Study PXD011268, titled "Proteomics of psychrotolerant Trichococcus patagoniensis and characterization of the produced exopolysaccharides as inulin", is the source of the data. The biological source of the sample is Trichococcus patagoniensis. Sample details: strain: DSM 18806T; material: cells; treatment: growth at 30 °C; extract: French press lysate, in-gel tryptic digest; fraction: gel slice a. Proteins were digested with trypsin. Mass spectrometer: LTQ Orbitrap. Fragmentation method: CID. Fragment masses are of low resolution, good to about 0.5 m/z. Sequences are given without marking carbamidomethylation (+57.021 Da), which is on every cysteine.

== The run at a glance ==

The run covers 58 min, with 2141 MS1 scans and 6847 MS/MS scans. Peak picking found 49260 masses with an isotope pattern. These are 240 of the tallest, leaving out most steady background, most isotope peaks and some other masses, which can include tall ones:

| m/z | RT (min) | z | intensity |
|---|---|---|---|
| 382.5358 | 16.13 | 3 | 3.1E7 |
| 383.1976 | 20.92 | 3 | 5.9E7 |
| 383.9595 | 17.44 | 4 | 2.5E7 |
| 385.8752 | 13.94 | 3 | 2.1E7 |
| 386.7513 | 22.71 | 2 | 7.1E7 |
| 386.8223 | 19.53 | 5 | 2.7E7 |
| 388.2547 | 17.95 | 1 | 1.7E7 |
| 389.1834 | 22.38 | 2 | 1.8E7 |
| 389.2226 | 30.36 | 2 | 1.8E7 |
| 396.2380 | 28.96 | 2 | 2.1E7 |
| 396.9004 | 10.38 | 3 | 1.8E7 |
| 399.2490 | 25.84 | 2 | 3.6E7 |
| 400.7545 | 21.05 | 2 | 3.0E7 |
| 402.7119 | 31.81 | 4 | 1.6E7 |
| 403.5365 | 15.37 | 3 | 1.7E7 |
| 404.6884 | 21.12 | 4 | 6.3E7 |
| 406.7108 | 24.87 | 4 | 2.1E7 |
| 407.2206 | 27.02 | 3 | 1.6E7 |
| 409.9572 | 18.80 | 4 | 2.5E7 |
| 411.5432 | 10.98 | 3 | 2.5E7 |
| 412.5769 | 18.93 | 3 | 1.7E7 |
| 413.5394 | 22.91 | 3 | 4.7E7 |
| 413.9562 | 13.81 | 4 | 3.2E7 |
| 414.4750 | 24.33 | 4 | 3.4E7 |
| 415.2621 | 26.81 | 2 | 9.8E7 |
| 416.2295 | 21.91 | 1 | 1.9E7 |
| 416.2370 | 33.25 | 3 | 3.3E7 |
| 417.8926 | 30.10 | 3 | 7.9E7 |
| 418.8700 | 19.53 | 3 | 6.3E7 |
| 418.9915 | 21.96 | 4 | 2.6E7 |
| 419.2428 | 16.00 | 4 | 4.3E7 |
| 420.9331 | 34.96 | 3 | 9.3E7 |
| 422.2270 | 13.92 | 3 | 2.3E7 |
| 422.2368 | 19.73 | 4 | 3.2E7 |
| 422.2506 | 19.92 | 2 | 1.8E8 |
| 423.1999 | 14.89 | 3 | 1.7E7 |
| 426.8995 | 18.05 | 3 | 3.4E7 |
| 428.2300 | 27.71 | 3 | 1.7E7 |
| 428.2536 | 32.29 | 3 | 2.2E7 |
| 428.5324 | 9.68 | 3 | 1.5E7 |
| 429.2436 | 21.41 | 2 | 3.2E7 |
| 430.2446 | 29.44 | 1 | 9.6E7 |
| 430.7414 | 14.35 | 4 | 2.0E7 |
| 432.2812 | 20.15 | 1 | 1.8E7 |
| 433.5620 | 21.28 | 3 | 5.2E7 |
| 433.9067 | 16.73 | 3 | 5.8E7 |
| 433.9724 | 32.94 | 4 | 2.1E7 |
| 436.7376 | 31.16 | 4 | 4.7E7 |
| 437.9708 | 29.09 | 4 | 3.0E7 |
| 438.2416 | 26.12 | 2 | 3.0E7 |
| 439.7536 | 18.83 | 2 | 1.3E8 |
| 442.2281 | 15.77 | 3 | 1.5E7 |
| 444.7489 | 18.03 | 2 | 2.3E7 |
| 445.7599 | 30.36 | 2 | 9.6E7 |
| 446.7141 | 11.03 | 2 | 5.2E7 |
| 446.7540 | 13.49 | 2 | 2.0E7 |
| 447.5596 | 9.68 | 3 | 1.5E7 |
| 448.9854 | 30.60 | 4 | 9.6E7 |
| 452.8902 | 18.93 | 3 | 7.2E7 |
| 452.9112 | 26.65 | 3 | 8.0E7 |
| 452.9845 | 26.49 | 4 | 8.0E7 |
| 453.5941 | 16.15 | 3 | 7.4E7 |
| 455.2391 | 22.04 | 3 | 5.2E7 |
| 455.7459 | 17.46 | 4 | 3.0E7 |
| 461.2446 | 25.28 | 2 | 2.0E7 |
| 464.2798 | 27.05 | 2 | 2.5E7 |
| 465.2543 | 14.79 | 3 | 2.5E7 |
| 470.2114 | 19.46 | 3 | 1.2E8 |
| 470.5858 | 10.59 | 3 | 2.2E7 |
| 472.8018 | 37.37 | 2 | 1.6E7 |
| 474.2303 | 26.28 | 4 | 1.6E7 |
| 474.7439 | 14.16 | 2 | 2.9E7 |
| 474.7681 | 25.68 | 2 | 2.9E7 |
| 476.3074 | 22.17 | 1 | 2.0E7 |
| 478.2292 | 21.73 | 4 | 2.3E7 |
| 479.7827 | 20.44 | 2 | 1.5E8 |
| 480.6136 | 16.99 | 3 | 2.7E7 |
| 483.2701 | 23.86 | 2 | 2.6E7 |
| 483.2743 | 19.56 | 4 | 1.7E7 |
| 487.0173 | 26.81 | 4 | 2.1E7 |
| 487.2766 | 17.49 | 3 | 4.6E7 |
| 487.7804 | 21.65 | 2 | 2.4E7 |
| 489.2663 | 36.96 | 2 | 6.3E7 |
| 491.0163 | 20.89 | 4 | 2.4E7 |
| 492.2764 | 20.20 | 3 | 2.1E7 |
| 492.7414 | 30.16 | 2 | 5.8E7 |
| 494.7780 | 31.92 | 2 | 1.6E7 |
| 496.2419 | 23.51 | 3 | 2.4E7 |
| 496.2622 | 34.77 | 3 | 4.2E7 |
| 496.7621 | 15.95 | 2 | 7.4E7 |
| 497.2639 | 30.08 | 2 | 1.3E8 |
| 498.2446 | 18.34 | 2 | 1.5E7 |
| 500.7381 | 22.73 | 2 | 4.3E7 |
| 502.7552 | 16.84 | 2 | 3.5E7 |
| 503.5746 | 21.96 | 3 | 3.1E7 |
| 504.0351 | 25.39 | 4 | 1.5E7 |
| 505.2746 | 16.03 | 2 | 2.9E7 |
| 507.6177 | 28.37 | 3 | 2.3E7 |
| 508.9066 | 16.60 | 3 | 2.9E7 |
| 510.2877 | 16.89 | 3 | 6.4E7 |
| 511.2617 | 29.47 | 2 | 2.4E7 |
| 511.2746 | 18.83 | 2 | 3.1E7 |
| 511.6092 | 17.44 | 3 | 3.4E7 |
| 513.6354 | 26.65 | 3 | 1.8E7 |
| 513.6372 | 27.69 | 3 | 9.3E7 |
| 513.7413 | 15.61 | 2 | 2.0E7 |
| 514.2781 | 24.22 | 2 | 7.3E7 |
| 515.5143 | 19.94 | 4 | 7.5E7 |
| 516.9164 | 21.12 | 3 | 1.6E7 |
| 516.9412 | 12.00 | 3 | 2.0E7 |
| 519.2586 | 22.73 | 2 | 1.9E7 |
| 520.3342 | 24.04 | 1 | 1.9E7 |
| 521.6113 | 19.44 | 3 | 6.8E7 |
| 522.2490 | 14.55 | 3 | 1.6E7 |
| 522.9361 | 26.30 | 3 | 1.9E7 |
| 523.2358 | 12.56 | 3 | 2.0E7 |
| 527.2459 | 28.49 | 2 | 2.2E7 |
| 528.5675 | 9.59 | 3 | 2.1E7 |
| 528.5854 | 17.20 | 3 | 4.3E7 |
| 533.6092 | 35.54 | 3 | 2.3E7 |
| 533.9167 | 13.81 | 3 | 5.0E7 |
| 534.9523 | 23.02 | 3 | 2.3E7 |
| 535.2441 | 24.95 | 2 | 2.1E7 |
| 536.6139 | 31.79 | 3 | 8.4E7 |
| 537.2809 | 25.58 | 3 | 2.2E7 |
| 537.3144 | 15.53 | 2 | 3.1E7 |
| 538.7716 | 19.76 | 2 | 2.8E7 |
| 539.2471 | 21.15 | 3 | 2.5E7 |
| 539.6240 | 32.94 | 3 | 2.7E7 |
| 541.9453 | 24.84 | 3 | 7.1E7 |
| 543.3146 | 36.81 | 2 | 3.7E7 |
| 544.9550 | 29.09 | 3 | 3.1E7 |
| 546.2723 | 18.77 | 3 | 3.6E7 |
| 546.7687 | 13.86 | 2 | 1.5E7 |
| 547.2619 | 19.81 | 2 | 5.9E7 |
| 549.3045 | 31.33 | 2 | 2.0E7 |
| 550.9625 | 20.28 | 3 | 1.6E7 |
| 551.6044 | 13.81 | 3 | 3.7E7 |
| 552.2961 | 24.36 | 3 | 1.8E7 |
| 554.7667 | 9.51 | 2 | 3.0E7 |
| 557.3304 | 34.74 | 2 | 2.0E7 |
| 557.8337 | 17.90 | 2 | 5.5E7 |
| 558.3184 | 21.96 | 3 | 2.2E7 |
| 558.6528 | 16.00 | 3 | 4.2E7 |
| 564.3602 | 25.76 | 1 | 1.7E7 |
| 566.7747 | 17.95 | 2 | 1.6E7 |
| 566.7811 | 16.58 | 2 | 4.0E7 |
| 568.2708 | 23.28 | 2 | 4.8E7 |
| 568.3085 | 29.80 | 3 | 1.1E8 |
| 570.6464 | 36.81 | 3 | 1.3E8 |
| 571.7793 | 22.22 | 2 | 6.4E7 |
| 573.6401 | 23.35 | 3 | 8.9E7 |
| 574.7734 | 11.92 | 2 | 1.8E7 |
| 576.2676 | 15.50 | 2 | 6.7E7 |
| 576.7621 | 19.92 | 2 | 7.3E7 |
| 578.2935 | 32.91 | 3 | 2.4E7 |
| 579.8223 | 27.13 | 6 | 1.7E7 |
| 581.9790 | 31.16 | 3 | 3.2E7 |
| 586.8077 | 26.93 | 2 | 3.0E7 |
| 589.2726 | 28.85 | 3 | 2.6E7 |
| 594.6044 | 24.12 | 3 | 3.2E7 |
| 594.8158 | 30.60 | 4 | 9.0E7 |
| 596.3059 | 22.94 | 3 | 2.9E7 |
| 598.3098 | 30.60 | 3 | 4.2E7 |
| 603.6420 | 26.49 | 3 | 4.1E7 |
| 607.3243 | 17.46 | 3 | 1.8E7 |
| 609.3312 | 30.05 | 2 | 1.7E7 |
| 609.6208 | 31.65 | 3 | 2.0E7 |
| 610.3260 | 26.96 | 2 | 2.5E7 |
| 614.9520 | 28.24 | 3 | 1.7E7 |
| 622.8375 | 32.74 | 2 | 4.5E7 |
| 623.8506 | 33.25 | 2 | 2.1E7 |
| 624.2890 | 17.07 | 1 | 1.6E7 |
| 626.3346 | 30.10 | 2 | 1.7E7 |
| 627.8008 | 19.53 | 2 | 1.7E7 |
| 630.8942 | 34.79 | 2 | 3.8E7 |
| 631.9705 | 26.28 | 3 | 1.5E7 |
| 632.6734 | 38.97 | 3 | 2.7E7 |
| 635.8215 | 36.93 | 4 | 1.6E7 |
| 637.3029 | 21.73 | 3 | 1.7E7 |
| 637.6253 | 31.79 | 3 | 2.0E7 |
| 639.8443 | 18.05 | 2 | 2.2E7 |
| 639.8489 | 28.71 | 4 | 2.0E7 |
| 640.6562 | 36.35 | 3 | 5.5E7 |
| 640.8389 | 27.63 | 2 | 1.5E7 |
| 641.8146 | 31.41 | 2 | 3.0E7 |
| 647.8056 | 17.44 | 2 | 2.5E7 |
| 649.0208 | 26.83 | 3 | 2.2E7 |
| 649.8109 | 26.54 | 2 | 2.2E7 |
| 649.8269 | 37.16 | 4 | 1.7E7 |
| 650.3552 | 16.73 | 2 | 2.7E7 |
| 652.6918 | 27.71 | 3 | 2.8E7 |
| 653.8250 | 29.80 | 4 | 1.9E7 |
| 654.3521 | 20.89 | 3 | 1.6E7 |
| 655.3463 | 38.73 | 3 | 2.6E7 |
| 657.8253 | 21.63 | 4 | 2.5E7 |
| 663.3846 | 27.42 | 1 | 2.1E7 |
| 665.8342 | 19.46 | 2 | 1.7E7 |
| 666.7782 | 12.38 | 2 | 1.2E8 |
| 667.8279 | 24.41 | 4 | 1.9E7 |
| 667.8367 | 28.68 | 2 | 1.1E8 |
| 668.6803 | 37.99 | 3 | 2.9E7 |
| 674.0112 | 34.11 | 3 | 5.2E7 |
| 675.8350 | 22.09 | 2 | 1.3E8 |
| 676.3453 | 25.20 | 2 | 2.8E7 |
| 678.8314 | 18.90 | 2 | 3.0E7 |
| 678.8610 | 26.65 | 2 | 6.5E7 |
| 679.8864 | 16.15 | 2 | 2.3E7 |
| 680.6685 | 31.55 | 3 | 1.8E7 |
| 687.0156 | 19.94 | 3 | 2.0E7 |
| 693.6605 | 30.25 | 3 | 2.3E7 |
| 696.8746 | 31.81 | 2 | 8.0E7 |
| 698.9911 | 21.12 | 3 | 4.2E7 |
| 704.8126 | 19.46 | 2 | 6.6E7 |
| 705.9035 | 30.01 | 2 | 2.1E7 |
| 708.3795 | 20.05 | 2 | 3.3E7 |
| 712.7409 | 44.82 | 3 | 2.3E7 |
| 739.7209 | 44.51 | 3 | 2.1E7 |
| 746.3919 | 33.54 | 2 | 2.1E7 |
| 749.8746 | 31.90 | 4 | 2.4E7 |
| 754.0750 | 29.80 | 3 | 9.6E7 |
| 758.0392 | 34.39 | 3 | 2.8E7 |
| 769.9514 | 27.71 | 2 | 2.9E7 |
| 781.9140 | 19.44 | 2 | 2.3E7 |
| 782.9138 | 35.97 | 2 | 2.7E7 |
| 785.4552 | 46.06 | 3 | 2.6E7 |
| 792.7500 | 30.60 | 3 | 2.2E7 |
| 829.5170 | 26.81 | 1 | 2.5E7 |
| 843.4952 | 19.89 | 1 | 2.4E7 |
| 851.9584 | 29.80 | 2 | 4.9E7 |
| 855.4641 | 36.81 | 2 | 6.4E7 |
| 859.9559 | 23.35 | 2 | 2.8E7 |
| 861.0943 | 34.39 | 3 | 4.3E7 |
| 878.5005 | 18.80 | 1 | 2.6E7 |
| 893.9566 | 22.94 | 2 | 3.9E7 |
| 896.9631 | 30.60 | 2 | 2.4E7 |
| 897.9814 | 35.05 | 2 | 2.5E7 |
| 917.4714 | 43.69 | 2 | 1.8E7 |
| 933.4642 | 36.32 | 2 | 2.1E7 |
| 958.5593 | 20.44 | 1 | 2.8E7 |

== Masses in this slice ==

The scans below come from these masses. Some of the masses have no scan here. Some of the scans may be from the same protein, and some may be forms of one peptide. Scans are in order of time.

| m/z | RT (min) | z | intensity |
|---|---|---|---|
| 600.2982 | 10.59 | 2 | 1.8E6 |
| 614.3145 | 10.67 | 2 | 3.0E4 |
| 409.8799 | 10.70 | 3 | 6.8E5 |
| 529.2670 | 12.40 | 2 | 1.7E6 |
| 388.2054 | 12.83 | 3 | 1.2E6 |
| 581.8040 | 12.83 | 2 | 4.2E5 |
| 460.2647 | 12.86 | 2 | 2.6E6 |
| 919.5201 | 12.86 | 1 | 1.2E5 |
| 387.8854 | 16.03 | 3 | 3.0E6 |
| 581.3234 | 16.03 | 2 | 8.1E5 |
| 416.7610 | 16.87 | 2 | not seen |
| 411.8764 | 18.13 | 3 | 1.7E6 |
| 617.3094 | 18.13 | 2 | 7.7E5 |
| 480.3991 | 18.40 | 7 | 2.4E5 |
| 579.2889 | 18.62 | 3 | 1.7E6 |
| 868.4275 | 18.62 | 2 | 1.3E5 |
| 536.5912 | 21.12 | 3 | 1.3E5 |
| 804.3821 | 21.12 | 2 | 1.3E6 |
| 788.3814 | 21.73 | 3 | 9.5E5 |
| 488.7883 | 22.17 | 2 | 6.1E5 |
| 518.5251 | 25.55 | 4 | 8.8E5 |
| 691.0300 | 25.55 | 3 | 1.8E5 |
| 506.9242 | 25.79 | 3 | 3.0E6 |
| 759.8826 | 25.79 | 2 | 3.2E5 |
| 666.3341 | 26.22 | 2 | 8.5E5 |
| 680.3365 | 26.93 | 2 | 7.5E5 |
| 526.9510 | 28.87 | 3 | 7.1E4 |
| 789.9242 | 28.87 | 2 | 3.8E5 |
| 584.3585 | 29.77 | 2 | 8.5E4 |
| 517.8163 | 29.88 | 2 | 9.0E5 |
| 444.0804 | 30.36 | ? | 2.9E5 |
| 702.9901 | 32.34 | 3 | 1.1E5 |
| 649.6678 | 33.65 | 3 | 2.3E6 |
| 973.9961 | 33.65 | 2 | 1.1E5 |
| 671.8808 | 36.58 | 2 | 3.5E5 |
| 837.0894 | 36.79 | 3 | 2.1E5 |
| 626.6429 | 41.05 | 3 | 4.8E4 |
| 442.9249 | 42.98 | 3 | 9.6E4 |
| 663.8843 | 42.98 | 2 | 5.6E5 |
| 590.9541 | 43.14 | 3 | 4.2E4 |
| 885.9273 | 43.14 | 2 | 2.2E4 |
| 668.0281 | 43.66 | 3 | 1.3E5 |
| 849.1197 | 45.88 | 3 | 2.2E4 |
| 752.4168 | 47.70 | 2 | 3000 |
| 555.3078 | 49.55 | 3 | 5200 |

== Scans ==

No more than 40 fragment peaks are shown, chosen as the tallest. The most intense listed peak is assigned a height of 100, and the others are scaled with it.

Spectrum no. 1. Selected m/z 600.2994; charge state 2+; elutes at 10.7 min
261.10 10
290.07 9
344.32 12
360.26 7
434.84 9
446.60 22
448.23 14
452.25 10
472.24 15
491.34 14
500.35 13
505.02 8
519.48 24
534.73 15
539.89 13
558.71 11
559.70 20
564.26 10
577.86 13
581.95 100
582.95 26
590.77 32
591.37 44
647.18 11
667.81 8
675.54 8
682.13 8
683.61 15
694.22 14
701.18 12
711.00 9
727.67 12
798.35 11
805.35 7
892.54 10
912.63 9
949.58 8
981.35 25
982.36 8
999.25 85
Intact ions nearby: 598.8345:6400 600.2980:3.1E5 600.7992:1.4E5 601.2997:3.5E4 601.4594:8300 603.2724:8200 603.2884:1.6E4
Annotation: y9 = 999.25 | prec-H2O++ = 591.37 | b5-NH3 = 472.24 | y9++ = 500.35 | y7 = 798.35 | y2 = 261.10 | y8 = 912.63 | y3 = 360.26
Call: TVSNSSTYVNK
Assignment confidence: 0.99
Source protein: N-acetylmuramoyl-L-alanine amidase (C8U37_102149, A0A2T5IQF5)

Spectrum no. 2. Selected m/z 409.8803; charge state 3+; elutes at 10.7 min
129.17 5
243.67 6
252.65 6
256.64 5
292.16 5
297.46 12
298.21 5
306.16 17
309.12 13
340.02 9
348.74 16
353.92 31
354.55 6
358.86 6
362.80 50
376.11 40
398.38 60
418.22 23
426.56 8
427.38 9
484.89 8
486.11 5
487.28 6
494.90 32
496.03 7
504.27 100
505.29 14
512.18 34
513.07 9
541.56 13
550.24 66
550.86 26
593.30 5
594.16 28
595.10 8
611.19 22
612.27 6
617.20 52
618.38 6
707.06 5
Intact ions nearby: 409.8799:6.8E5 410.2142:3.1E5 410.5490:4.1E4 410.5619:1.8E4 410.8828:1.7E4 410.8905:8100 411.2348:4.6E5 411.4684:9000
Annotation: y4 = 504.27 | y9++ = 550.24 | y5 = 617.20 | b6++ = 362.80 | y3 = 376.11 | b4 = 512.18 | b5-NH3 = 594.16 | b5 = 611.19 | b5++ = 306.16 | y4 M+1 = 505.29 | y5++ = 309.12 | b4 M+1 = 513.07 | y7++ = 427.38 | b5-NH3 M+1 = 595.10 | y8++ = 484.89 | b7++ = 426.56 | y5 M+1 = 618.38 | y6++ = 358.86 | b5 M+1 = 612.27 | y4++ = 252.65 | b4++ = 256.64 | b5-H2O = 593.30
Call: KMDHVLQSNR
Assignment confidence: 0.99
Source protein: Septation ring formation regulator EzrA (ezrA, A0A2T5IR57)

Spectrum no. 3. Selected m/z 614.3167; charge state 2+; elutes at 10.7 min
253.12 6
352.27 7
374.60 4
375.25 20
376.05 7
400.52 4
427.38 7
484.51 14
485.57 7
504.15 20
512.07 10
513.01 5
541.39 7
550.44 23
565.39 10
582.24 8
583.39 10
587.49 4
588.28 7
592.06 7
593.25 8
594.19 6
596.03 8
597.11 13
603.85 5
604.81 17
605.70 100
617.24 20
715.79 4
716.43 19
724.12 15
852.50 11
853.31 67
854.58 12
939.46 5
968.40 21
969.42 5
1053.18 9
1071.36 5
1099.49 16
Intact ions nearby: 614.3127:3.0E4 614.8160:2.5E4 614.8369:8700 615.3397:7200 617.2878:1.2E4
Same neutral mass as scan 2, at another charge and at about the same time. Recurring here: scan 2's b4, y4, y5, y7++, y8++ and y9++.
Annotation: prec-H2O++ = 605.70 | y7 = 853.31 | y9++ = 550.44 | y8 = 968.40 | y4 = 504.15 | b3 = 375.25 | y5 = 617.24 | y6 = 716.43 | y9 = 1099.49 | b6 = 724.12 | y8++ = 484.51 | b7 = 852.50 | b4 = 512.07 | b9 = 1053.18 | b5-H2O = 593.25 | y7++ = 427.38 | y8 M+1 = 969.42 | b8 = 939.46
Call: KMDHVLQSNR
Assignment confidence: 0.99
Source protein: Septation ring formation regulator EzrA (ezrA, A0A2T5IR57)

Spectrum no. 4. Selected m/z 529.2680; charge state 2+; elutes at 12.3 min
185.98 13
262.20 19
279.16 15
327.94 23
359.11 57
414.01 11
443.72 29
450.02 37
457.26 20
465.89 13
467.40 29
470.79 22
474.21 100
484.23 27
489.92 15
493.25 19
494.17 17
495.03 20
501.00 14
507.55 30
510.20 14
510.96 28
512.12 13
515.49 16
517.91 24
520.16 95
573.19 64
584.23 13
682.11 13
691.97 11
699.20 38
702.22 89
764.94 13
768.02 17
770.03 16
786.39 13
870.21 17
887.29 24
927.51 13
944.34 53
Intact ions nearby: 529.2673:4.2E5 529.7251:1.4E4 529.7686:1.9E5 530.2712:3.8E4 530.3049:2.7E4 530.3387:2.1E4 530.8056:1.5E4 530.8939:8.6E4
Annotation: y4 = 474.21 | prec-H2O++ = 520.16 | y6 = 702.22 | y5 = 573.19 | y3 = 359.11 | y9 = 944.34 | b7 = 699.20 | y8 = 887.29 | b6 = 584.23 | b8 = 786.39
Call: IGNAEVDSPR
Assignment confidence: 0.99
Source protein: Ribonucleoside-triphosphate reductase class III catalytic subunit (C8U37_11194, A0A2T5IJN1)

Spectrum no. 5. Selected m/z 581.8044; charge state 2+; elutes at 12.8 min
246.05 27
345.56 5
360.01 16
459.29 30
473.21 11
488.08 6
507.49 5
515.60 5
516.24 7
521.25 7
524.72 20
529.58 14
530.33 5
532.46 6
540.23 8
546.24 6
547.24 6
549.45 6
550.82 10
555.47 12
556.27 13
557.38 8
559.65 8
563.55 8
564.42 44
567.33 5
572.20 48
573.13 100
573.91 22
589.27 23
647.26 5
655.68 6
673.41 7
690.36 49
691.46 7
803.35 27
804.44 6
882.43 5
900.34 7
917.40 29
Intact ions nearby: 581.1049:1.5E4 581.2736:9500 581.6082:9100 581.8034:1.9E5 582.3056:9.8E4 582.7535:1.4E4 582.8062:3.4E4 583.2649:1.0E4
Annotation: prec-H2O++ = 573.13 | y6 = 690.36 | y8++ = 459.29 | y8 = 917.40 | b2 = 246.05 | y7 = 803.35 | y5 = 589.27 | y9++ = 524.72 | b3 = 360.01 | b5-H2O = 556.27 | b4 = 473.21 | y6 M+1 = 691.46 | y8-NH3 = 900.34 | a5 = 546.24 | y7 M+1 = 804.44 | y6++ = 345.56
Call: NMNLTGQTKR
Assignment confidence: 0.99
Source protein: Septation ring formation regulator EzrA (ezrA, A0A2T5IR57)

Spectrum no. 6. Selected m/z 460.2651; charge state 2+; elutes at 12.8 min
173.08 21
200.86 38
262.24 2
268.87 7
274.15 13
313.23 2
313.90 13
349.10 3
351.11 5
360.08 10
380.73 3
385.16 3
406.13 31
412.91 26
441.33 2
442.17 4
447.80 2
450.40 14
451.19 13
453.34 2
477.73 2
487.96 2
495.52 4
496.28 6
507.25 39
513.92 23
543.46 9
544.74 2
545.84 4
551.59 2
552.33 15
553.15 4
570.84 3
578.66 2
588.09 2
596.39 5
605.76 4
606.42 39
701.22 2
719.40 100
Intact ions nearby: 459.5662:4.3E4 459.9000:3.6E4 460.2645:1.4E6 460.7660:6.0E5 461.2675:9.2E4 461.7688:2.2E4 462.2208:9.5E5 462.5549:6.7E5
Annotation: y7 = 719.40 | y5 = 507.25 | y6 = 606.42 | b2 = 200.86 | y4 = 406.13 | a2 = 173.08 | b3 = 313.90 | y7++ = 360.08 | b5-H2O = 496.28 | y3 = 349.10 | a4 = 385.16 | y2 = 262.24
Call: TVIVTGSSR
Assignment confidence: 0.99
Source protein: 3-oxoacyl-[acyl-carrier-protein] reductase (C8U37_10975, A0A2T5IKF3)

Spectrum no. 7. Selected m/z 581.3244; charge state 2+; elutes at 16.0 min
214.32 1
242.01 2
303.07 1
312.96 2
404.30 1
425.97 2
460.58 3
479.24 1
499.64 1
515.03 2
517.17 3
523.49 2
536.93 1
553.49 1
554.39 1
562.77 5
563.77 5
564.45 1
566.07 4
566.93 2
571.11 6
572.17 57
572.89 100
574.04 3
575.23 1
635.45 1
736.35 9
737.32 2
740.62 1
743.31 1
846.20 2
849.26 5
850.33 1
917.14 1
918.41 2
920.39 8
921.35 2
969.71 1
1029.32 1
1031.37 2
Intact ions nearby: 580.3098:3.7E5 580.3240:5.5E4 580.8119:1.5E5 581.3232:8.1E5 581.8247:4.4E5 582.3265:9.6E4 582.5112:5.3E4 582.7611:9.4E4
Annotation: prec-H2O++ = 572.17 | y6 = 736.35 | y8 = 920.39 | y7 = 849.26 | y8++ = 460.58 | y9++ = 517.17 | b3 = 312.96 | y8 M+1 = 921.35 | b2 = 242.01 | y6 M+1 = 737.32 | y7 M+1 = 850.33
Call: QLAITCATKR
Assignment confidence: 0.99
Source protein: Ribonucleoside-triphosphate reductase class III catalytic subunit (C8U37_11194, A0A2T5IJN1)

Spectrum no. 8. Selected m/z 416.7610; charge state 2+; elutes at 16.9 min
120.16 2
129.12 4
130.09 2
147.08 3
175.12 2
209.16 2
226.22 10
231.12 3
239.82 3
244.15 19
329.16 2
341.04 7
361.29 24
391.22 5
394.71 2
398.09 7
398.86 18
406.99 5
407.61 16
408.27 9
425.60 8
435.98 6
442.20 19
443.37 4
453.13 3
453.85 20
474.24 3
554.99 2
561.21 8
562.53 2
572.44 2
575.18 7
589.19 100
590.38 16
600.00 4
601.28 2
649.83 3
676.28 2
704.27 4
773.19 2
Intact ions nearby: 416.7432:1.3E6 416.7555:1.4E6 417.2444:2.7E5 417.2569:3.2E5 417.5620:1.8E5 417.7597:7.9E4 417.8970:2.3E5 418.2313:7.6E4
Annotation: b5 = 589.19 | b4 = 442.20 | y2 = 244.15 | b5 M+1 = 590.38 | prec-H2O++ = 407.61 | y2-H2O = 226.22 | a5 = 561.21 | y5 = 575.18 | y3 = 391.22 | b4 M+1 = 443.37 | y1 = 147.08 | immonium F = 120.16 | b3 = 329.16
Call: RTAIFPK
Assignment confidence: 0.90
Source protein: Ribonucleoside-triphosphate reductase class III catalytic subunit (C8U37_11194, A0A2T5IJN1)

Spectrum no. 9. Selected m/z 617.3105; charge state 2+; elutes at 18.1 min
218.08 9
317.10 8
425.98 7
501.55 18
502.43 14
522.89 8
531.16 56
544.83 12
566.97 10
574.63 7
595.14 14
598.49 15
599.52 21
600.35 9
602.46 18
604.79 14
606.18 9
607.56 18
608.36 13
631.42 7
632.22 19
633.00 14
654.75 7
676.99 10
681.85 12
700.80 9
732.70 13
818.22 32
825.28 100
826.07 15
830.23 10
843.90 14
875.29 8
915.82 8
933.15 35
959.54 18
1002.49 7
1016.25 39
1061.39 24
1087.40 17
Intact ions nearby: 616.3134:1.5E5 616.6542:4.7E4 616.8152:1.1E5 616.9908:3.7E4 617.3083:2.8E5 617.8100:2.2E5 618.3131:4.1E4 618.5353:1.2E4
Annotation: y9++ = 531.16 | b9 = 1016.25 | y8 = 933.15 | y7 = 818.22 | y9 = 1061.39 | y6 = 632.22 | b10 = 1087.40 | y10++ = 566.97 | b7 = 830.23 | y2 = 218.08
Call: TAKDWVEGEAK
Assignment confidence: 0.99
Source protein: Ribonucleoside-triphosphate reductase class III catalytic subunit (C8U37_11194, A0A2T5IJN1)

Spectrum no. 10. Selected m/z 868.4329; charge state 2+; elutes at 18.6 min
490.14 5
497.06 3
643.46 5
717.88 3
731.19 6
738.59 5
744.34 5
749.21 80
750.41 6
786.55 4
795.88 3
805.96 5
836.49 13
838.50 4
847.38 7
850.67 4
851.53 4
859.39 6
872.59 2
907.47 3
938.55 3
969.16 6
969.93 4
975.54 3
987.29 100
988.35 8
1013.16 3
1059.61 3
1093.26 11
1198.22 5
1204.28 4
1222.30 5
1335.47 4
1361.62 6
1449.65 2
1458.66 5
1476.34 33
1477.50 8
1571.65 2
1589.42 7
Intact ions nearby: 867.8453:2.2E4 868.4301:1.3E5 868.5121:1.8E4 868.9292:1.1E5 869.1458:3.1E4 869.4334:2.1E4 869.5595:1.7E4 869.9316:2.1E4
Annotation: b9 = 987.29 | y6 = 749.21 | b13 = 1476.34 | y9 = 1093.26 | b13 M+1 = 1477.50 | b9 M+1 = 988.35 | b9-H2O = 969.16 | y6-H2O = 731.19 | prec-H2O++ = 859.39 | b12 = 1361.62 | b11 = 1198.22 | y10 = 1222.30 | b7 = 744.34 | y10-H2O = 1204.28 | y11 = 1335.47 | b5-NH3 = 497.06 | b14-H2O = 1571.65 | y12 = 1449.65
Call: KGTNLETQDPNYDIK
Assignment confidence: 0.99
Source protein: Ribonucleoside-triphosphate reductase class III catalytic subunit (C8U37_11194, A0A2T5IJN1)

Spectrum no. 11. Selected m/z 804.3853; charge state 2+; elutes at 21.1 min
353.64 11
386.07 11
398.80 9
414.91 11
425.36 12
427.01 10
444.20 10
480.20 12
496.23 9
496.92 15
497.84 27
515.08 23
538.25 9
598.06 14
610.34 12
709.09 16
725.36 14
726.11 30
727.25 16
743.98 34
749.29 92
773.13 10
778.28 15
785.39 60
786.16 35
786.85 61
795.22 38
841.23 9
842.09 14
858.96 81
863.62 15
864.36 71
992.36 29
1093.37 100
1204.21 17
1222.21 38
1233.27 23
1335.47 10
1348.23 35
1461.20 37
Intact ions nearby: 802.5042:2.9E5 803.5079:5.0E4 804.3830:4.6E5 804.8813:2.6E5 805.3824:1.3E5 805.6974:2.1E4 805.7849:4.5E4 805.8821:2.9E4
Compared with scan 10, this peptide measures about 128.10 Da lighter. Recurring here: scan 10's y6, y9, y10 and y11. Moved by the same mass: that scan's b9 to 858.96 (b8 here), b12 to 1233.27 (b11 here), b13 to 1348.23 (b12 here).
Annotation: y9 = 1093.37 | y6 = 749.29 | b8 = 858.96 | y7 = 864.36 | y10 = 1222.21 | prec-H2O++ = 795.22 | b13 = 1461.20 | b12 = 1348.23 | b7 = 743.98 | b7-H2O = 726.11 | y8 = 992.36 | b5-NH3 = 497.84 | b5 = 515.08 | b11 = 1233.27 | y10-H2O = 1204.21 | b7-H2O M+1 = 727.25 | b5-H2O = 496.92 | y12++ = 725.36 | b6-H2O = 598.06 | b8-NH3 = 842.09 | b4 = 386.07 | y11 = 1335.47 | y4 or y9-H2O++ = 538.25 | b8-H2O = 841.23
Call: GTNLETQDPNYDIK
Assignment confidence: 0.99
Source protein: Ribonucleoside-triphosphate reductase class III catalytic subunit (C8U37_11194, A0A2T5IJN1)

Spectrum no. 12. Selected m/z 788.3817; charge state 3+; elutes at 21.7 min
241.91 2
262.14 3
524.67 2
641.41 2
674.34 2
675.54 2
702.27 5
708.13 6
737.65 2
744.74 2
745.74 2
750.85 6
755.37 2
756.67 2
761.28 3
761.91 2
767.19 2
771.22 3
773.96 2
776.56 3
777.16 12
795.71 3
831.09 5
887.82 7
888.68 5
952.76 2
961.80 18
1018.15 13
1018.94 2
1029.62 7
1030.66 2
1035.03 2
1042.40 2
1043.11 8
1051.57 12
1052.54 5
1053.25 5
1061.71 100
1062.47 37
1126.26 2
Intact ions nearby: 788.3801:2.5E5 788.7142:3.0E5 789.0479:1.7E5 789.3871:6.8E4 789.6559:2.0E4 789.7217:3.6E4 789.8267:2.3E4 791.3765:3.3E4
Annotation: y19++ = 1061.71 | y17++ = 961.80 | y18++ = 1018.15 | b19++ = 1051.57 | y16++ = 887.82 | y9-H2O = 1029.62 | y20+++ = 750.85 | y19+++ = 708.13 | y15++ = 831.09 | y2 = 262.14 | y14++ = 795.71 | y9-H2O M+1 = 1030.66
Call: IQSLM(ox)NADQSIVNENANKDSR
Assignment confidence: 0.90
Source protein: Ribonucleoside-triphosphate reductase class III catalytic subunit (C8U37_11194, A0A2T5IJN1)

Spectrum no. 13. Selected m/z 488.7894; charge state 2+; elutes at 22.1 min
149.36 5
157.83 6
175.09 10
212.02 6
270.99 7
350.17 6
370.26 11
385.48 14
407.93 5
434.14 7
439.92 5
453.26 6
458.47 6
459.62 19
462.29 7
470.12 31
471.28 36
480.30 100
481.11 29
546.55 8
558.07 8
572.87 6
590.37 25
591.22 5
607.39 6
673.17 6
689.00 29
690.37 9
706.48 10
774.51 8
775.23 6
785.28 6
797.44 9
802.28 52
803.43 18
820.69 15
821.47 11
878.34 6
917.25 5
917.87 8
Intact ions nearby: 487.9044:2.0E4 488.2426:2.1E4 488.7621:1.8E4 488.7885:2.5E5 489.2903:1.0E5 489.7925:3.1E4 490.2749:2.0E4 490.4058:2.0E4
Annotation: b7 = 802.28 | b5 = 590.37 | b7 M+1 = 803.43 | y7 = 820.69 | y3-NH3 = 370.26 | y6 = 706.48 | y1 = 175.09 | a7 = 774.51 | b2 = 270.99 | b7-NH3 = 785.28 | y4 = 458.47 | b5 M+1 = 591.22
Call: RNTFAVLR
Assignment confidence: 0.99
Source protein: N-acetylmuramoyl-L-alanine amidase (C8U37_102149, A0A2T5IQF5)

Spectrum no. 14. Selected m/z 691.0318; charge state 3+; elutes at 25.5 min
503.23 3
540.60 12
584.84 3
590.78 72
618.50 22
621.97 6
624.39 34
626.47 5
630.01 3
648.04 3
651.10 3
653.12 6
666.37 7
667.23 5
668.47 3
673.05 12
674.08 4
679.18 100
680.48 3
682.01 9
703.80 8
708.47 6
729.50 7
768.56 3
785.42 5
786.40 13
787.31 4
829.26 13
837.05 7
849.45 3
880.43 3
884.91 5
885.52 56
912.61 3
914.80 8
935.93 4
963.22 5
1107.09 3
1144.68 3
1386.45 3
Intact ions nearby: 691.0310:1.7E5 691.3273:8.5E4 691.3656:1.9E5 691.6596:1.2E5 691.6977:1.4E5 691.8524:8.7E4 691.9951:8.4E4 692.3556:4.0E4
Annotation: y16+++ = 590.78 | y16++ = 885.52 | y17+++ = 624.39 | y17-H2O+++ or y6-NH3 = 618.50 | y14++ = 786.40 | y15++ = 837.05 | y13++ = 729.50 | b17++ = 884.91 | y17++ = 935.93
Call: EATPTNAPILYQHGAFGKR
Assignment confidence: 0.90
Source protein: Ribonucleoside-triphosphate reductase class III catalytic subunit (C8U37_11194, A0A2T5IJN1)

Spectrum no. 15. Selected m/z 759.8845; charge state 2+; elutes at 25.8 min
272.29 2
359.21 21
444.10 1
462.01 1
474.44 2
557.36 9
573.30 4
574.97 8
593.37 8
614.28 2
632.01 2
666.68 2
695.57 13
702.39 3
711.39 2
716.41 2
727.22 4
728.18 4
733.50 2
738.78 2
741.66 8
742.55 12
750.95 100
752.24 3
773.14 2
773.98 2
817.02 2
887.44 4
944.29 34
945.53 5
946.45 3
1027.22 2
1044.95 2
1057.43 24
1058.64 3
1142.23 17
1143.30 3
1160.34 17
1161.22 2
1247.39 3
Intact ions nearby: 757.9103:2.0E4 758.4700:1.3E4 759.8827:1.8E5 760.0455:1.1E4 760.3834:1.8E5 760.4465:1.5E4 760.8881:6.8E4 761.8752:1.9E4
Compared with scan 4, this peptide measures about 461.23 Da heavier. Shared peaks include scan 4's y3, y5, y6, y8 and y9. Shifted by that mass: scan 4's b7 to 1160.34 (b11 here), b8 to 1247.39 (b12 here).
Annotation: prec-H2O++ = 750.95 | y9 = 944.29 | y10 = 1057.43 | y3 = 359.21 | b11 = 1160.34 | y13++ = 695.57 | b5-H2O = 557.36 | b5 = 574.97 | y11++ = 593.37 | b7-H2O = 728.18 | y8 = 887.44 | y5 = 573.30 | b12 = 1247.39 | y6 = 702.39 | y12++ = 666.68 | b6-H2O = 614.28 | y7 = 773.14 | b11 M+1 = 1161.22
Call: EGFKIGNAEVDSPR
Assignment confidence: 0.99
Source protein: Ribonucleoside-triphosphate reductase class III catalytic subunit (C8U37_11194, A0A2T5IJN1)

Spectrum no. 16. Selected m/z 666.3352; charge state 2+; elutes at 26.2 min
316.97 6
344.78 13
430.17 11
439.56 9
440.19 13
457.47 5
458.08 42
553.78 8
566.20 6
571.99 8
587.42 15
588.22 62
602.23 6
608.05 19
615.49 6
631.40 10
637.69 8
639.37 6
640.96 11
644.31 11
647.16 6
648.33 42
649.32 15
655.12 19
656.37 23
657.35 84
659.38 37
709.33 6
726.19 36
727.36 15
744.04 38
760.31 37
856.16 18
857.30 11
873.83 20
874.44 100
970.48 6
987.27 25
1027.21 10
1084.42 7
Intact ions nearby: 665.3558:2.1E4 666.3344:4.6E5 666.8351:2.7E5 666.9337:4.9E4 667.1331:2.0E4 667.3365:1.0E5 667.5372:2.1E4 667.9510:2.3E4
Annotation: y8 = 874.44 | prec-H2O++ = 657.35 | y5 = 588.22 | b5 = 458.08 | b8 = 744.04 | y6 = 659.38 | y7 = 760.31 | b8-H2O = 726.19 | y9 = 987.27 | b7-H2O = 655.12 | y11++ = 587.42 | b8-H2O M+1 = 727.36 | b4 = 344.78 | b5-H2O = 440.19 | a5 = 430.17 | b10 = 1027.21 | b6 = 571.99 | y12++ = 637.69 | b11 = 1084.42 | a4 = 316.97 | y9-NH3 = 970.48
Call: GTDAINTAPWGTK
Assignment confidence: 0.99
Source protein: N-acetylmuramoyl-L-alanine amidase (C8U37_102149, A0A2T5IQF5)

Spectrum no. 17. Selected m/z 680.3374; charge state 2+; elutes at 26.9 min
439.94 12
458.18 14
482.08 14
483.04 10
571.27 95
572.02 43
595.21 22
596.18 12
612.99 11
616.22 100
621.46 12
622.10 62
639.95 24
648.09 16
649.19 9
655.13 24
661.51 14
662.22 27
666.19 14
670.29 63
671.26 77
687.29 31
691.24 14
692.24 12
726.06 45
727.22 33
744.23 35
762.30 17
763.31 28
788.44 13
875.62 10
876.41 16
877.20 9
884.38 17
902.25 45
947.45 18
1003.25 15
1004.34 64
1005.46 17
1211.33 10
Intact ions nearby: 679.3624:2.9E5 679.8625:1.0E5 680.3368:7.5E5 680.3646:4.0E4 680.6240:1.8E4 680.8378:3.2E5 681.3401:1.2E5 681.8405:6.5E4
Annotation: y5 = 616.22 | prec-H2O++ = 671.26 | y8 = 902.25 | b8 = 744.23 | y6 = 687.29 | b7-H2O = 655.13 | y8-H2O = 884.38 | b5 = 458.18 | y7 = 788.44
Call: GTDAINTAPWGTR
Assignment confidence: 0.90
Source protein: N-acetylmuramoyl-L-alanine amidase (C8U37_102149, A0A2T5IQF5)

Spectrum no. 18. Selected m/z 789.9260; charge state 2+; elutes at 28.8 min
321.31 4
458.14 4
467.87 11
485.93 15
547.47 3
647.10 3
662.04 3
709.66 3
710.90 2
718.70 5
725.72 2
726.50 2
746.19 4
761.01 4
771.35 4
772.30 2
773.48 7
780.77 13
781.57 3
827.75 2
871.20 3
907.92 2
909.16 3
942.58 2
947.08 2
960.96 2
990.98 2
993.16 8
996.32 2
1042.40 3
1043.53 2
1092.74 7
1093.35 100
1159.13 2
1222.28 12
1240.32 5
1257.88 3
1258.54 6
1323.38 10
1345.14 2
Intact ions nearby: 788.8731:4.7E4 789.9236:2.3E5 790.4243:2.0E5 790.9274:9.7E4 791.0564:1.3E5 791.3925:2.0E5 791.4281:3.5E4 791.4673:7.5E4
Annotation: y10 = 1093.35 | b5 = 485.93 | prec-H2O++ = 780.77 | y11 = 1222.28 | b5-H2O = 467.87 | y12 = 1323.38 | b12 = 1258.54 | y13++ = 718.70 | b12-H2O = 1240.32 | a5 = 458.14 | y7 = 746.19 | y8 = 909.16 | y6 = 647.10 | b10-H2O = 1042.40 | y12++ = 662.04 | y9 = 996.32 | b10-H2O M+1 = 1043.53
Call: AALTEPSYVQVVSSK
Assignment confidence: 0.99
Source protein: N-acetylmuramoyl-L-alanine amidase (C8U37_102149, A0A2T5IQF5)

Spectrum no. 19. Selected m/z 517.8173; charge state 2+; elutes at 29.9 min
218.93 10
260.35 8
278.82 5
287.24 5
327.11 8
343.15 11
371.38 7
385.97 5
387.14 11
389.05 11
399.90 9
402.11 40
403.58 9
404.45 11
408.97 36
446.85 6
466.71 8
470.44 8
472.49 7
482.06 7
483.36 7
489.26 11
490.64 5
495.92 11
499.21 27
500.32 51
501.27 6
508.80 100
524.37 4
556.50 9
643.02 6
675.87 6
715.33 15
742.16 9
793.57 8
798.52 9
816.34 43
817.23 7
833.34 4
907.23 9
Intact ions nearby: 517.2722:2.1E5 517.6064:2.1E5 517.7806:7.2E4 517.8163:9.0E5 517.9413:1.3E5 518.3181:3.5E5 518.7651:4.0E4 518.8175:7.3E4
Annotation: prec-H2O++ = 508.80 | y7 = 816.34 | y7++ = 408.97 | y6 = 715.33 | b2 = 218.93 | b7-H2O = 742.16 | y7-H2O = 798.52 | y7 M+1 = 817.23
Call: AFTLDIVKK
Assignment confidence: 0.90
Source protein: Ribonucleoside-triphosphate reductase class III catalytic subunit (C8U37_11194, A0A2T5IJN1)

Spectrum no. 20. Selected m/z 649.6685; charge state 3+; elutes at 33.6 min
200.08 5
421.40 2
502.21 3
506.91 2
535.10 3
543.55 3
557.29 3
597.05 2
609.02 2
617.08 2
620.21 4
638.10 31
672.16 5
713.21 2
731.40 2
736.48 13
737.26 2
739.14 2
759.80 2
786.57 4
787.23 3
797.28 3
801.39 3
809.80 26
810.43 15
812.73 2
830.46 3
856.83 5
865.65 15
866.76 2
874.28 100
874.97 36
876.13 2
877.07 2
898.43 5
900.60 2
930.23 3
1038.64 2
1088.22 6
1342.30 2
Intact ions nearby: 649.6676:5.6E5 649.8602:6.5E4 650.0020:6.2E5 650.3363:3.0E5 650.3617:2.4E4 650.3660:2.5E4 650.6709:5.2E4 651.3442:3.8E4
Annotation: y14++ = 874.28 | y13++ = 809.80 | y14-H2O++ or y14-NH3++ = 865.65 | y12++ = 736.48 | b9 = 1088.22 | y11++ = 672.16 | b2 = 200.08 | y9++ = 543.55 | b14++ = 830.46
Call: AQEFEEQLLKENEALR
Assignment confidence: 0.99
Source protein: Septation ring formation regulator EzrA (ezrA, A0A2T5IR57)

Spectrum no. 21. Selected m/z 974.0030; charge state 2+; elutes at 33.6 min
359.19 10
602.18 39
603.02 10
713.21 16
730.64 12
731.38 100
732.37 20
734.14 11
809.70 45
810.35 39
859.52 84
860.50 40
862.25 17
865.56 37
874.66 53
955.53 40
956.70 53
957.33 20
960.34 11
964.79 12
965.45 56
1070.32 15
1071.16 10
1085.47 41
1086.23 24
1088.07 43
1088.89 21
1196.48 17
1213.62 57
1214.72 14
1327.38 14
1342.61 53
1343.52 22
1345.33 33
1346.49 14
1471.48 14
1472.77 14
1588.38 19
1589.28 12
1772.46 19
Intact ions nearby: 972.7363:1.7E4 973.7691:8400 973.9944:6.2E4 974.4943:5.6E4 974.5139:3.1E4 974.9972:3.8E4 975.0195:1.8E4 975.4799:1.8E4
Annotation: y6 = 731.38 | y7 = 859.52 | y10 = 1213.62 | y14++ = 874.66 | y11 = 1342.61 | y13++ = 809.70 | y9 = 1085.47 | y7 M+1 = 860.50 | y5 = 602.18 | y14-H2O++ = 865.56 | b11 = 1345.33 | y11 M+1 = 1343.52 | y6 M+1 = 732.37 | b8-H2O = 957.33 | b13 = 1588.38 | b7 = 862.25 | y10-NH3 = 1196.48 | y6-H2O = 713.21 | b9-H2O = 1070.32 | b11-H2O = 1327.38 | y10 M+1 = 1214.72 | b11 M+1 = 1346.49 | y12 = 1471.48 | b13 M+1 = 1589.28 | prec-H2O++ = 964.79 | b6 = 734.14 | y3 = 359.19 | b9-H2O M+1 = 1071.16 | y5 M+1 = 603.02
Call: AQEFEEQLLKENEALR
Assignment confidence: 0.99
Source protein: Septation ring formation regulator EzrA (ezrA, A0A2T5IR57)

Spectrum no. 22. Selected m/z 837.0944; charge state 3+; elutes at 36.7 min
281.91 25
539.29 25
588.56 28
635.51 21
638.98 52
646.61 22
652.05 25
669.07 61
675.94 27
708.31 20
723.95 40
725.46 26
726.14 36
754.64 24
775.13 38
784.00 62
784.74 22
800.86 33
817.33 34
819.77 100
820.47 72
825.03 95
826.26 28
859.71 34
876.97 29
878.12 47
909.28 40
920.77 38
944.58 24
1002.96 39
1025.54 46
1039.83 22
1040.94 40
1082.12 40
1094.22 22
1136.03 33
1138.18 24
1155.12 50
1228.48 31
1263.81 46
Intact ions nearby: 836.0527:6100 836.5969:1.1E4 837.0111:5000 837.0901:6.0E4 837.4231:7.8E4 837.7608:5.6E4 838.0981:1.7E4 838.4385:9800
Annotation: b18-H2O++ = 820.47 | y16++ = 784.00 | b7 = 669.07 | y7 = 723.95 | y9 = 909.28 | y19++ = 920.77 | b17++ = 800.86 | y18++ = 876.97 | b7-NH3 = 652.05 | y5 = 539.29 | b23-H2O++ or b23-NH3++ = 1094.22
Call: AGSIINISSVVGETGNTGQANYAASK
Assignment confidence: 0.60
Alternatives: something else (confidence 0.40)
Source protein: 3-oxoacyl-[acyl-carrier-protein] reductase (C8U37_10975, A0A2T5IKF3), if the peptide is right

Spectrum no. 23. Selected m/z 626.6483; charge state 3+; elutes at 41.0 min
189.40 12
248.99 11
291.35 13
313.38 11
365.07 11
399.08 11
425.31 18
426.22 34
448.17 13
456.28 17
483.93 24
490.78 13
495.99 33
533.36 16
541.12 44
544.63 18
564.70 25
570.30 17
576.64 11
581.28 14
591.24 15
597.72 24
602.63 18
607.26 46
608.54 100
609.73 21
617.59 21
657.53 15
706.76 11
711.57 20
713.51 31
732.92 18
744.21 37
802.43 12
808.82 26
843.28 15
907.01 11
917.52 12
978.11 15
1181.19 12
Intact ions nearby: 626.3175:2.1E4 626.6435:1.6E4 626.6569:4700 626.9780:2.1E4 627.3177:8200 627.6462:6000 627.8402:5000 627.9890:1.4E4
Annotation: none
Call: no confident match

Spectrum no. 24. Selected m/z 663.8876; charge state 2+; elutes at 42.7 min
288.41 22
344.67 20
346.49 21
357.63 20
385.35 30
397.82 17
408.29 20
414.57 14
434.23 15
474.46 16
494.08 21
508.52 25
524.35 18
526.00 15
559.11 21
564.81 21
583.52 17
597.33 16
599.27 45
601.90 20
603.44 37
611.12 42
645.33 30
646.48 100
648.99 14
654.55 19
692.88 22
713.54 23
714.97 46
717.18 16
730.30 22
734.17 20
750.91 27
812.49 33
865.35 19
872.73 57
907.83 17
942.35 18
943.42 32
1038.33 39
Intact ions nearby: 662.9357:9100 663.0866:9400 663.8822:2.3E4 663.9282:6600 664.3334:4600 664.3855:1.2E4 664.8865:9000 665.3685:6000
Annotation: y7 = 812.49 | y3 = 385.35 | y6 = 713.54 | b9 = 942.35 | b6-NH3 = 597.33
Call: MNLGVVTLNIPR
Assignment confidence: 0.90
Source protein: Ribonucleoside-triphosphate reductase class III catalytic subunit (C8U37_11194, A0A2T5IJN1)

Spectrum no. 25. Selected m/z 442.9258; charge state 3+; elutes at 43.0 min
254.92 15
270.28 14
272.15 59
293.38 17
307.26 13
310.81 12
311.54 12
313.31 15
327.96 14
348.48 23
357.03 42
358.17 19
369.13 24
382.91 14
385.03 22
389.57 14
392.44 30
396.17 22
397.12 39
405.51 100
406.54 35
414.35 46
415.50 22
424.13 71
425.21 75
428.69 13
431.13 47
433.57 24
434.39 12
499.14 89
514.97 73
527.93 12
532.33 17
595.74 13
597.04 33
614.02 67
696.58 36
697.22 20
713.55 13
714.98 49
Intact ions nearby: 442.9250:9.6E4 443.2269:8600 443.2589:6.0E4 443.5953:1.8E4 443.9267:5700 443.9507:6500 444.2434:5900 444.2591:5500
Annotation: y4 = 499.14 | b5 = 514.97 | b6 = 614.02 | y2 = 272.15 | b7 = 714.98 | b8++ = 414.35 | y6++ = 357.03 | y3 = 385.03 | y2-NH3 = 254.92
Call: MNLGVVTLNIPR
Assignment confidence: 0.99
Source protein: Ribonucleoside-triphosphate reductase class III catalytic subunit (C8U37_11194, A0A2T5IJN1)

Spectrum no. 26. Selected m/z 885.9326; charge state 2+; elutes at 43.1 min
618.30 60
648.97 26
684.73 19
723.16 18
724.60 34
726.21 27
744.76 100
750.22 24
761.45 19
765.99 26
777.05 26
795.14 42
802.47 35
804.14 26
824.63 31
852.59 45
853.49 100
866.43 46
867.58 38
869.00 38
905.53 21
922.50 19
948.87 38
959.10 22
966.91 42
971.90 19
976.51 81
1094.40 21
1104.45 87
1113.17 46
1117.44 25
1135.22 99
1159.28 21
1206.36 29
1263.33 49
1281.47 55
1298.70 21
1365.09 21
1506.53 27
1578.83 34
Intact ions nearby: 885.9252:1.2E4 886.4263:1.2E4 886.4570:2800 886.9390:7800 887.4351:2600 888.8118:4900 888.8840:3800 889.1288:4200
Annotation: y9 = 1104.45 | y8 = 976.51 | y5 = 618.30 | b10 = 1281.47 | b7 = 866.43 | b6 = 795.14 | y12 = 1506.53 | y6 = 804.14 | b5-H2O = 648.97 | b6-H2O = 777.05 | y7 = 905.53
Call: TYESWQATWQTITR
Assignment confidence: 0.99
Source protein: Septation ring formation regulator EzrA (ezrA, A0A2T5IR57)

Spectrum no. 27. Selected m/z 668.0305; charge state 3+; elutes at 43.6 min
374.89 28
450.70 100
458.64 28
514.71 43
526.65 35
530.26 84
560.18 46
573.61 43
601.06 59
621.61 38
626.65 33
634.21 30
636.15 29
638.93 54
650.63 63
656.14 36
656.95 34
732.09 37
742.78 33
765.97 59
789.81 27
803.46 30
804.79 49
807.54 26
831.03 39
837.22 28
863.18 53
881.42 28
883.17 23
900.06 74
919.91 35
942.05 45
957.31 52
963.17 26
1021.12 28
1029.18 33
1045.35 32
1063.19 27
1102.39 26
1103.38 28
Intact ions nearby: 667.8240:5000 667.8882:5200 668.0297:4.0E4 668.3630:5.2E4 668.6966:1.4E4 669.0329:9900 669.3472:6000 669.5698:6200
Annotation: y8++ = 450.70 | y9 = 957.31 | y6 = 732.09 | b9 = 1045.35 | y7 = 803.46 | b12++ = 636.15 | y16++ or b8-NH3 = 881.42 | b15++ = 807.54 | b10 = 1102.39 | y8-NH3 = 883.17
Call: QLLAHSFTFGPAIETLEK
Assignment confidence: 0.90
Source protein: Septation ring formation regulator EzrA (ezrA, A0A2T5IR57)

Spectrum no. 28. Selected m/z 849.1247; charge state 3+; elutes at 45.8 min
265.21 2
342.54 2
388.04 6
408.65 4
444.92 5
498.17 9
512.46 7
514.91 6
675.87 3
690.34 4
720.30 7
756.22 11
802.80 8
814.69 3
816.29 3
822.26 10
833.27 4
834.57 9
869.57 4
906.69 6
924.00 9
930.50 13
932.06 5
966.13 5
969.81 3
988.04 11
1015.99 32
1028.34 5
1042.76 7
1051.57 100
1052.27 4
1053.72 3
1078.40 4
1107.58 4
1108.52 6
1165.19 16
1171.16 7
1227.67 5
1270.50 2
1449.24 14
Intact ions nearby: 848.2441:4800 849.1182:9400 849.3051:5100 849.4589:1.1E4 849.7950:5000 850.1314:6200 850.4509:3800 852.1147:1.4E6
Annotation: y21++ = 1051.57 | y20++ = 1015.99 | y18++ = 930.50 | y19++ = 988.04 | b5-NH3 = 498.17 | y11 = 1227.67 | y7 = 814.69
Call: TNDIAGDGTTTATVLTQAIVREGLK
Assignment confidence: 0.90
Source protein: Chaperonin GroEL (groEL, A0A2T5I8C0)

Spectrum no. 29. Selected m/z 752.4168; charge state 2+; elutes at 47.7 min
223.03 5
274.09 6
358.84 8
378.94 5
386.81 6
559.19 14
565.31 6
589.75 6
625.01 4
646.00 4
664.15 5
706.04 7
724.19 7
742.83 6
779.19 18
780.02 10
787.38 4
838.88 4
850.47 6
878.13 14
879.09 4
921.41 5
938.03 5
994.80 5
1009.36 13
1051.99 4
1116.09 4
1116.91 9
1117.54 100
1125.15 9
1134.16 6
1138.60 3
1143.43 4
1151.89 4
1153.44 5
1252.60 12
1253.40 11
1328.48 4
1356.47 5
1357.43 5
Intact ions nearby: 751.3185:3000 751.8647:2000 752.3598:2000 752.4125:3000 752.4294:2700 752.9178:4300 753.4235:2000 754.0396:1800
Annotation: y10 = 1117.54 | y10++ = 559.19 | y7 = 850.47 | b6-H2O = 565.31 | b3 = 274.09 | y8 = 921.41 | b11 = 1143.43
Call: AMAIPVADNLFTLK
Assignment confidence: 0.90
Source protein: Septation ring formation regulator EzrA (ezrA, A0A2T5IR57)

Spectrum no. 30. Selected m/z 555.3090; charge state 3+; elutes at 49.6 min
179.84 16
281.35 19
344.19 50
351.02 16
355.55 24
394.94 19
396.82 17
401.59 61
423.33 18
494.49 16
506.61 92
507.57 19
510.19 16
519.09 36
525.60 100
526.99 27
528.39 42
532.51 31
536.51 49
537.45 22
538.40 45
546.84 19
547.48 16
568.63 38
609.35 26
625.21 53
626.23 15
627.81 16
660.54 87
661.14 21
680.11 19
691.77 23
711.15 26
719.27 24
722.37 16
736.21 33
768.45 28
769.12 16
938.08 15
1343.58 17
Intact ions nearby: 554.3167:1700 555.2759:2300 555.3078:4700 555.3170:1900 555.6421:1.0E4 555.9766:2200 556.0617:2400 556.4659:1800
Annotation: y11++ = 625.21 | b4 = 344.19 | y4 = 538.40 | b6 or b11++ = 528.39 | y10++ = 568.63 | y14++ or b8-H2O = 768.45 | y5 = 609.35 | y12++ = 661.14 | b14-H2O++ = 680.11 | b6-H2O = 510.19
Call: AGNTALEEVAVALHIR
Assignment confidence: 0.90
Source protein: 2-isopropylmalate synthase (leuA, A0A2T5IAV5)

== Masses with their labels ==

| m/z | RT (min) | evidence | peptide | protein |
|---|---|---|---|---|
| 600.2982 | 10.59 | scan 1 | TVSNSSTYVNK | N-acetylmuramoyl-L-alanine amidase (A0A2T5IQF5) |
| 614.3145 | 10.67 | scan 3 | KMDHVLQSNR | ezrA |
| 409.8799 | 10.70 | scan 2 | KMDHVLQSNR | ezrA |
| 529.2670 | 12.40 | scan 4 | IGNAEVDSPR | Ribonucleoside-triphosphate reductase class III catalytic subunit (A0A2T5IJN1) |
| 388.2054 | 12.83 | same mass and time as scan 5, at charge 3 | NMNLTGQTKR | ezrA |
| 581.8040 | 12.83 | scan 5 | NMNLTGQTKR | ezrA |
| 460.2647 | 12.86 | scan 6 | TVIVTGSSR | 3-oxoacyl-[acyl-carrier-protein] reductase (A0A2T5IKF3) |
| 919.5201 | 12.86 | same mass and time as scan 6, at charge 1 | TVIVTGSSR | 3-oxoacyl-[acyl-carrier-protein] reductase (A0A2T5IKF3) |
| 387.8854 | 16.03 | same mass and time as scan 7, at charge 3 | QLAITCATKR | Ribonucleoside-triphosphate reductase class III catalytic subunit (A0A2T5IJN1) |
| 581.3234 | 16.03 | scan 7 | QLAITCATKR | Ribonucleoside-triphosphate reductase class III catalytic subunit (A0A2T5IJN1) |
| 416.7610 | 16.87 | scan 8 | RTAIFPK | Ribonucleoside-triphosphate reductase class III catalytic subunit (A0A2T5IJN1) |
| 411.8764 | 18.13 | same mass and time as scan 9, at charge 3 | TAKDWVEGEAK | Ribonucleoside-triphosphate reductase class III catalytic subunit (A0A2T5IJN1) |
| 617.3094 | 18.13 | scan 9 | TAKDWVEGEAK | Ribonucleoside-triphosphate reductase class III catalytic subunit (A0A2T5IJN1) |
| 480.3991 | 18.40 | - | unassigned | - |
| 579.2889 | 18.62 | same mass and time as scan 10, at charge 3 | KGTNLETQDPNYDIK | Ribonucleoside-triphosphate reductase class III catalytic subunit (A0A2T5IJN1) |
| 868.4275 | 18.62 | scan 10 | KGTNLETQDPNYDIK | Ribonucleoside-triphosphate reductase class III catalytic subunit (A0A2T5IJN1) |
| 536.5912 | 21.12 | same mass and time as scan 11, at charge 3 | GTNLETQDPNYDIK | Ribonucleoside-triphosphate reductase class III catalytic subunit (A0A2T5IJN1) |
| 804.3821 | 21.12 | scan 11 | GTNLETQDPNYDIK | Ribonucleoside-triphosphate reductase class III catalytic subunit (A0A2T5IJN1) |
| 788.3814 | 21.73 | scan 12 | IQSLM(ox)NADQSIVNENANKDSR | Ribonucleoside-triphosphate reductase class III catalytic subunit (A0A2T5IJN1) |
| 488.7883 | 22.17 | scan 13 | RNTFAVLR | N-acetylmuramoyl-L-alanine amidase (A0A2T5IQF5) |
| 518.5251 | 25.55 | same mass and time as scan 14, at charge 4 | EATPTNAPILYQHGAFGKR | Ribonucleoside-triphosphate reductase class III catalytic subunit (A0A2T5IJN1) |
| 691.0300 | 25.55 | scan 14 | EATPTNAPILYQHGAFGKR | Ribonucleoside-triphosphate reductase class III catalytic subunit (A0A2T5IJN1) |
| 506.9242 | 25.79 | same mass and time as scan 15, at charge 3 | EGFKIGNAEVDSPR | Ribonucleoside-triphosphate reductase class III catalytic subunit (A0A2T5IJN1) |
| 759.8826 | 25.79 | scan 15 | EGFKIGNAEVDSPR | Ribonucleoside-triphosphate reductase class III catalytic subunit (A0A2T5IJN1) |
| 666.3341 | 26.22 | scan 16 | GTDAINTAPWGTK | N-acetylmuramoyl-L-alanine amidase (A0A2T5IQF5) |
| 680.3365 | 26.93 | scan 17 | GTDAINTAPWGTR | N-acetylmuramoyl-L-alanine amidase (A0A2T5IQF5) |
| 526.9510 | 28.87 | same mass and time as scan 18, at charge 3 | AALTEPSYVQVVSSK | N-acetylmuramoyl-L-alanine amidase (A0A2T5IQF5) |
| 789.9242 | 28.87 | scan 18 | AALTEPSYVQVVSSK | N-acetylmuramoyl-L-alanine amidase (A0A2T5IQF5) |
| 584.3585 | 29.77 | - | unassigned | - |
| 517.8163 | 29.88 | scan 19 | AFTLDIVKK | Ribonucleoside-triphosphate reductase class III catalytic subunit (A0A2T5IJN1) |
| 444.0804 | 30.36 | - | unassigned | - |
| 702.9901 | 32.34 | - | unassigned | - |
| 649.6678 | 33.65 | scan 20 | AQEFEEQLLKENEALR | ezrA |
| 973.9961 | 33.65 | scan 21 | AQEFEEQLLKENEALR | ezrA |
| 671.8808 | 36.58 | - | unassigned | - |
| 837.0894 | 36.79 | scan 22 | AGSIINISSVVGETGNTGQANYAASK (uncertain) | 3-oxoacyl-[acyl-carrier-protein] reductase (A0A2T5IKF3), if the peptide is right |
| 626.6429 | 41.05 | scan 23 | unassigned | - |
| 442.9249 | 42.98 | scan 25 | MNLGVVTLNIPR | Ribonucleoside-triphosphate reductase class III catalytic subunit (A0A2T5IJN1) |
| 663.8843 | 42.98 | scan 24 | MNLGVVTLNIPR | Ribonucleoside-triphosphate reductase class III catalytic subunit (A0A2T5IJN1) |
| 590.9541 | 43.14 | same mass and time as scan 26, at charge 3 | TYESWQATWQTITR | ezrA |
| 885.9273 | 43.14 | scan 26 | TYESWQATWQTITR | ezrA |
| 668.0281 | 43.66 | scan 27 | QLLAHSFTFGPAIETLEK | ezrA |
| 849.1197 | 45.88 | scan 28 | TNDIAGDGTTTATVLTQAIVREGLK | groEL |
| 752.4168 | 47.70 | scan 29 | AMAIPVADNLFTLK | ezrA |
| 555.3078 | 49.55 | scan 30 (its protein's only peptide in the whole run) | AGNTALEEVAVALHIR | leuA (rests on one peptide) |

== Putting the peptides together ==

- Scans 1, 13, 16, 17 and 18: 5 peptides of N-acetylmuramoyl-L-alanine amidase (C8U37_102149, A0A2T5IQF5). These scans cover residues 150-162, 233-245, 332-342, 457-471 and 769-776 of its 821 residues.
- Scans 2, 3, 5, 20, 21, 26, 27 and 29: 6 peptides of Septation ring formation regulator EzrA (ezrA, A0A2T5IR57). These scans cover residues 42-79, 156-173, 319-328 and 351-366 of its 572 residues.
- Scans 4, 7, 8, 9, 10, 11, 12, 14, 15, 19, 24 and 25: 11 peptides of Ribonucleoside-triphosphate reductase class III catalytic subunit (C8U37_11194, A0A2T5IJN1). These scans cover residues 129-149, 211-224, 271-281, 350-356, 363-387, 431-442, 478-496 and 541-549 of its 740 residues.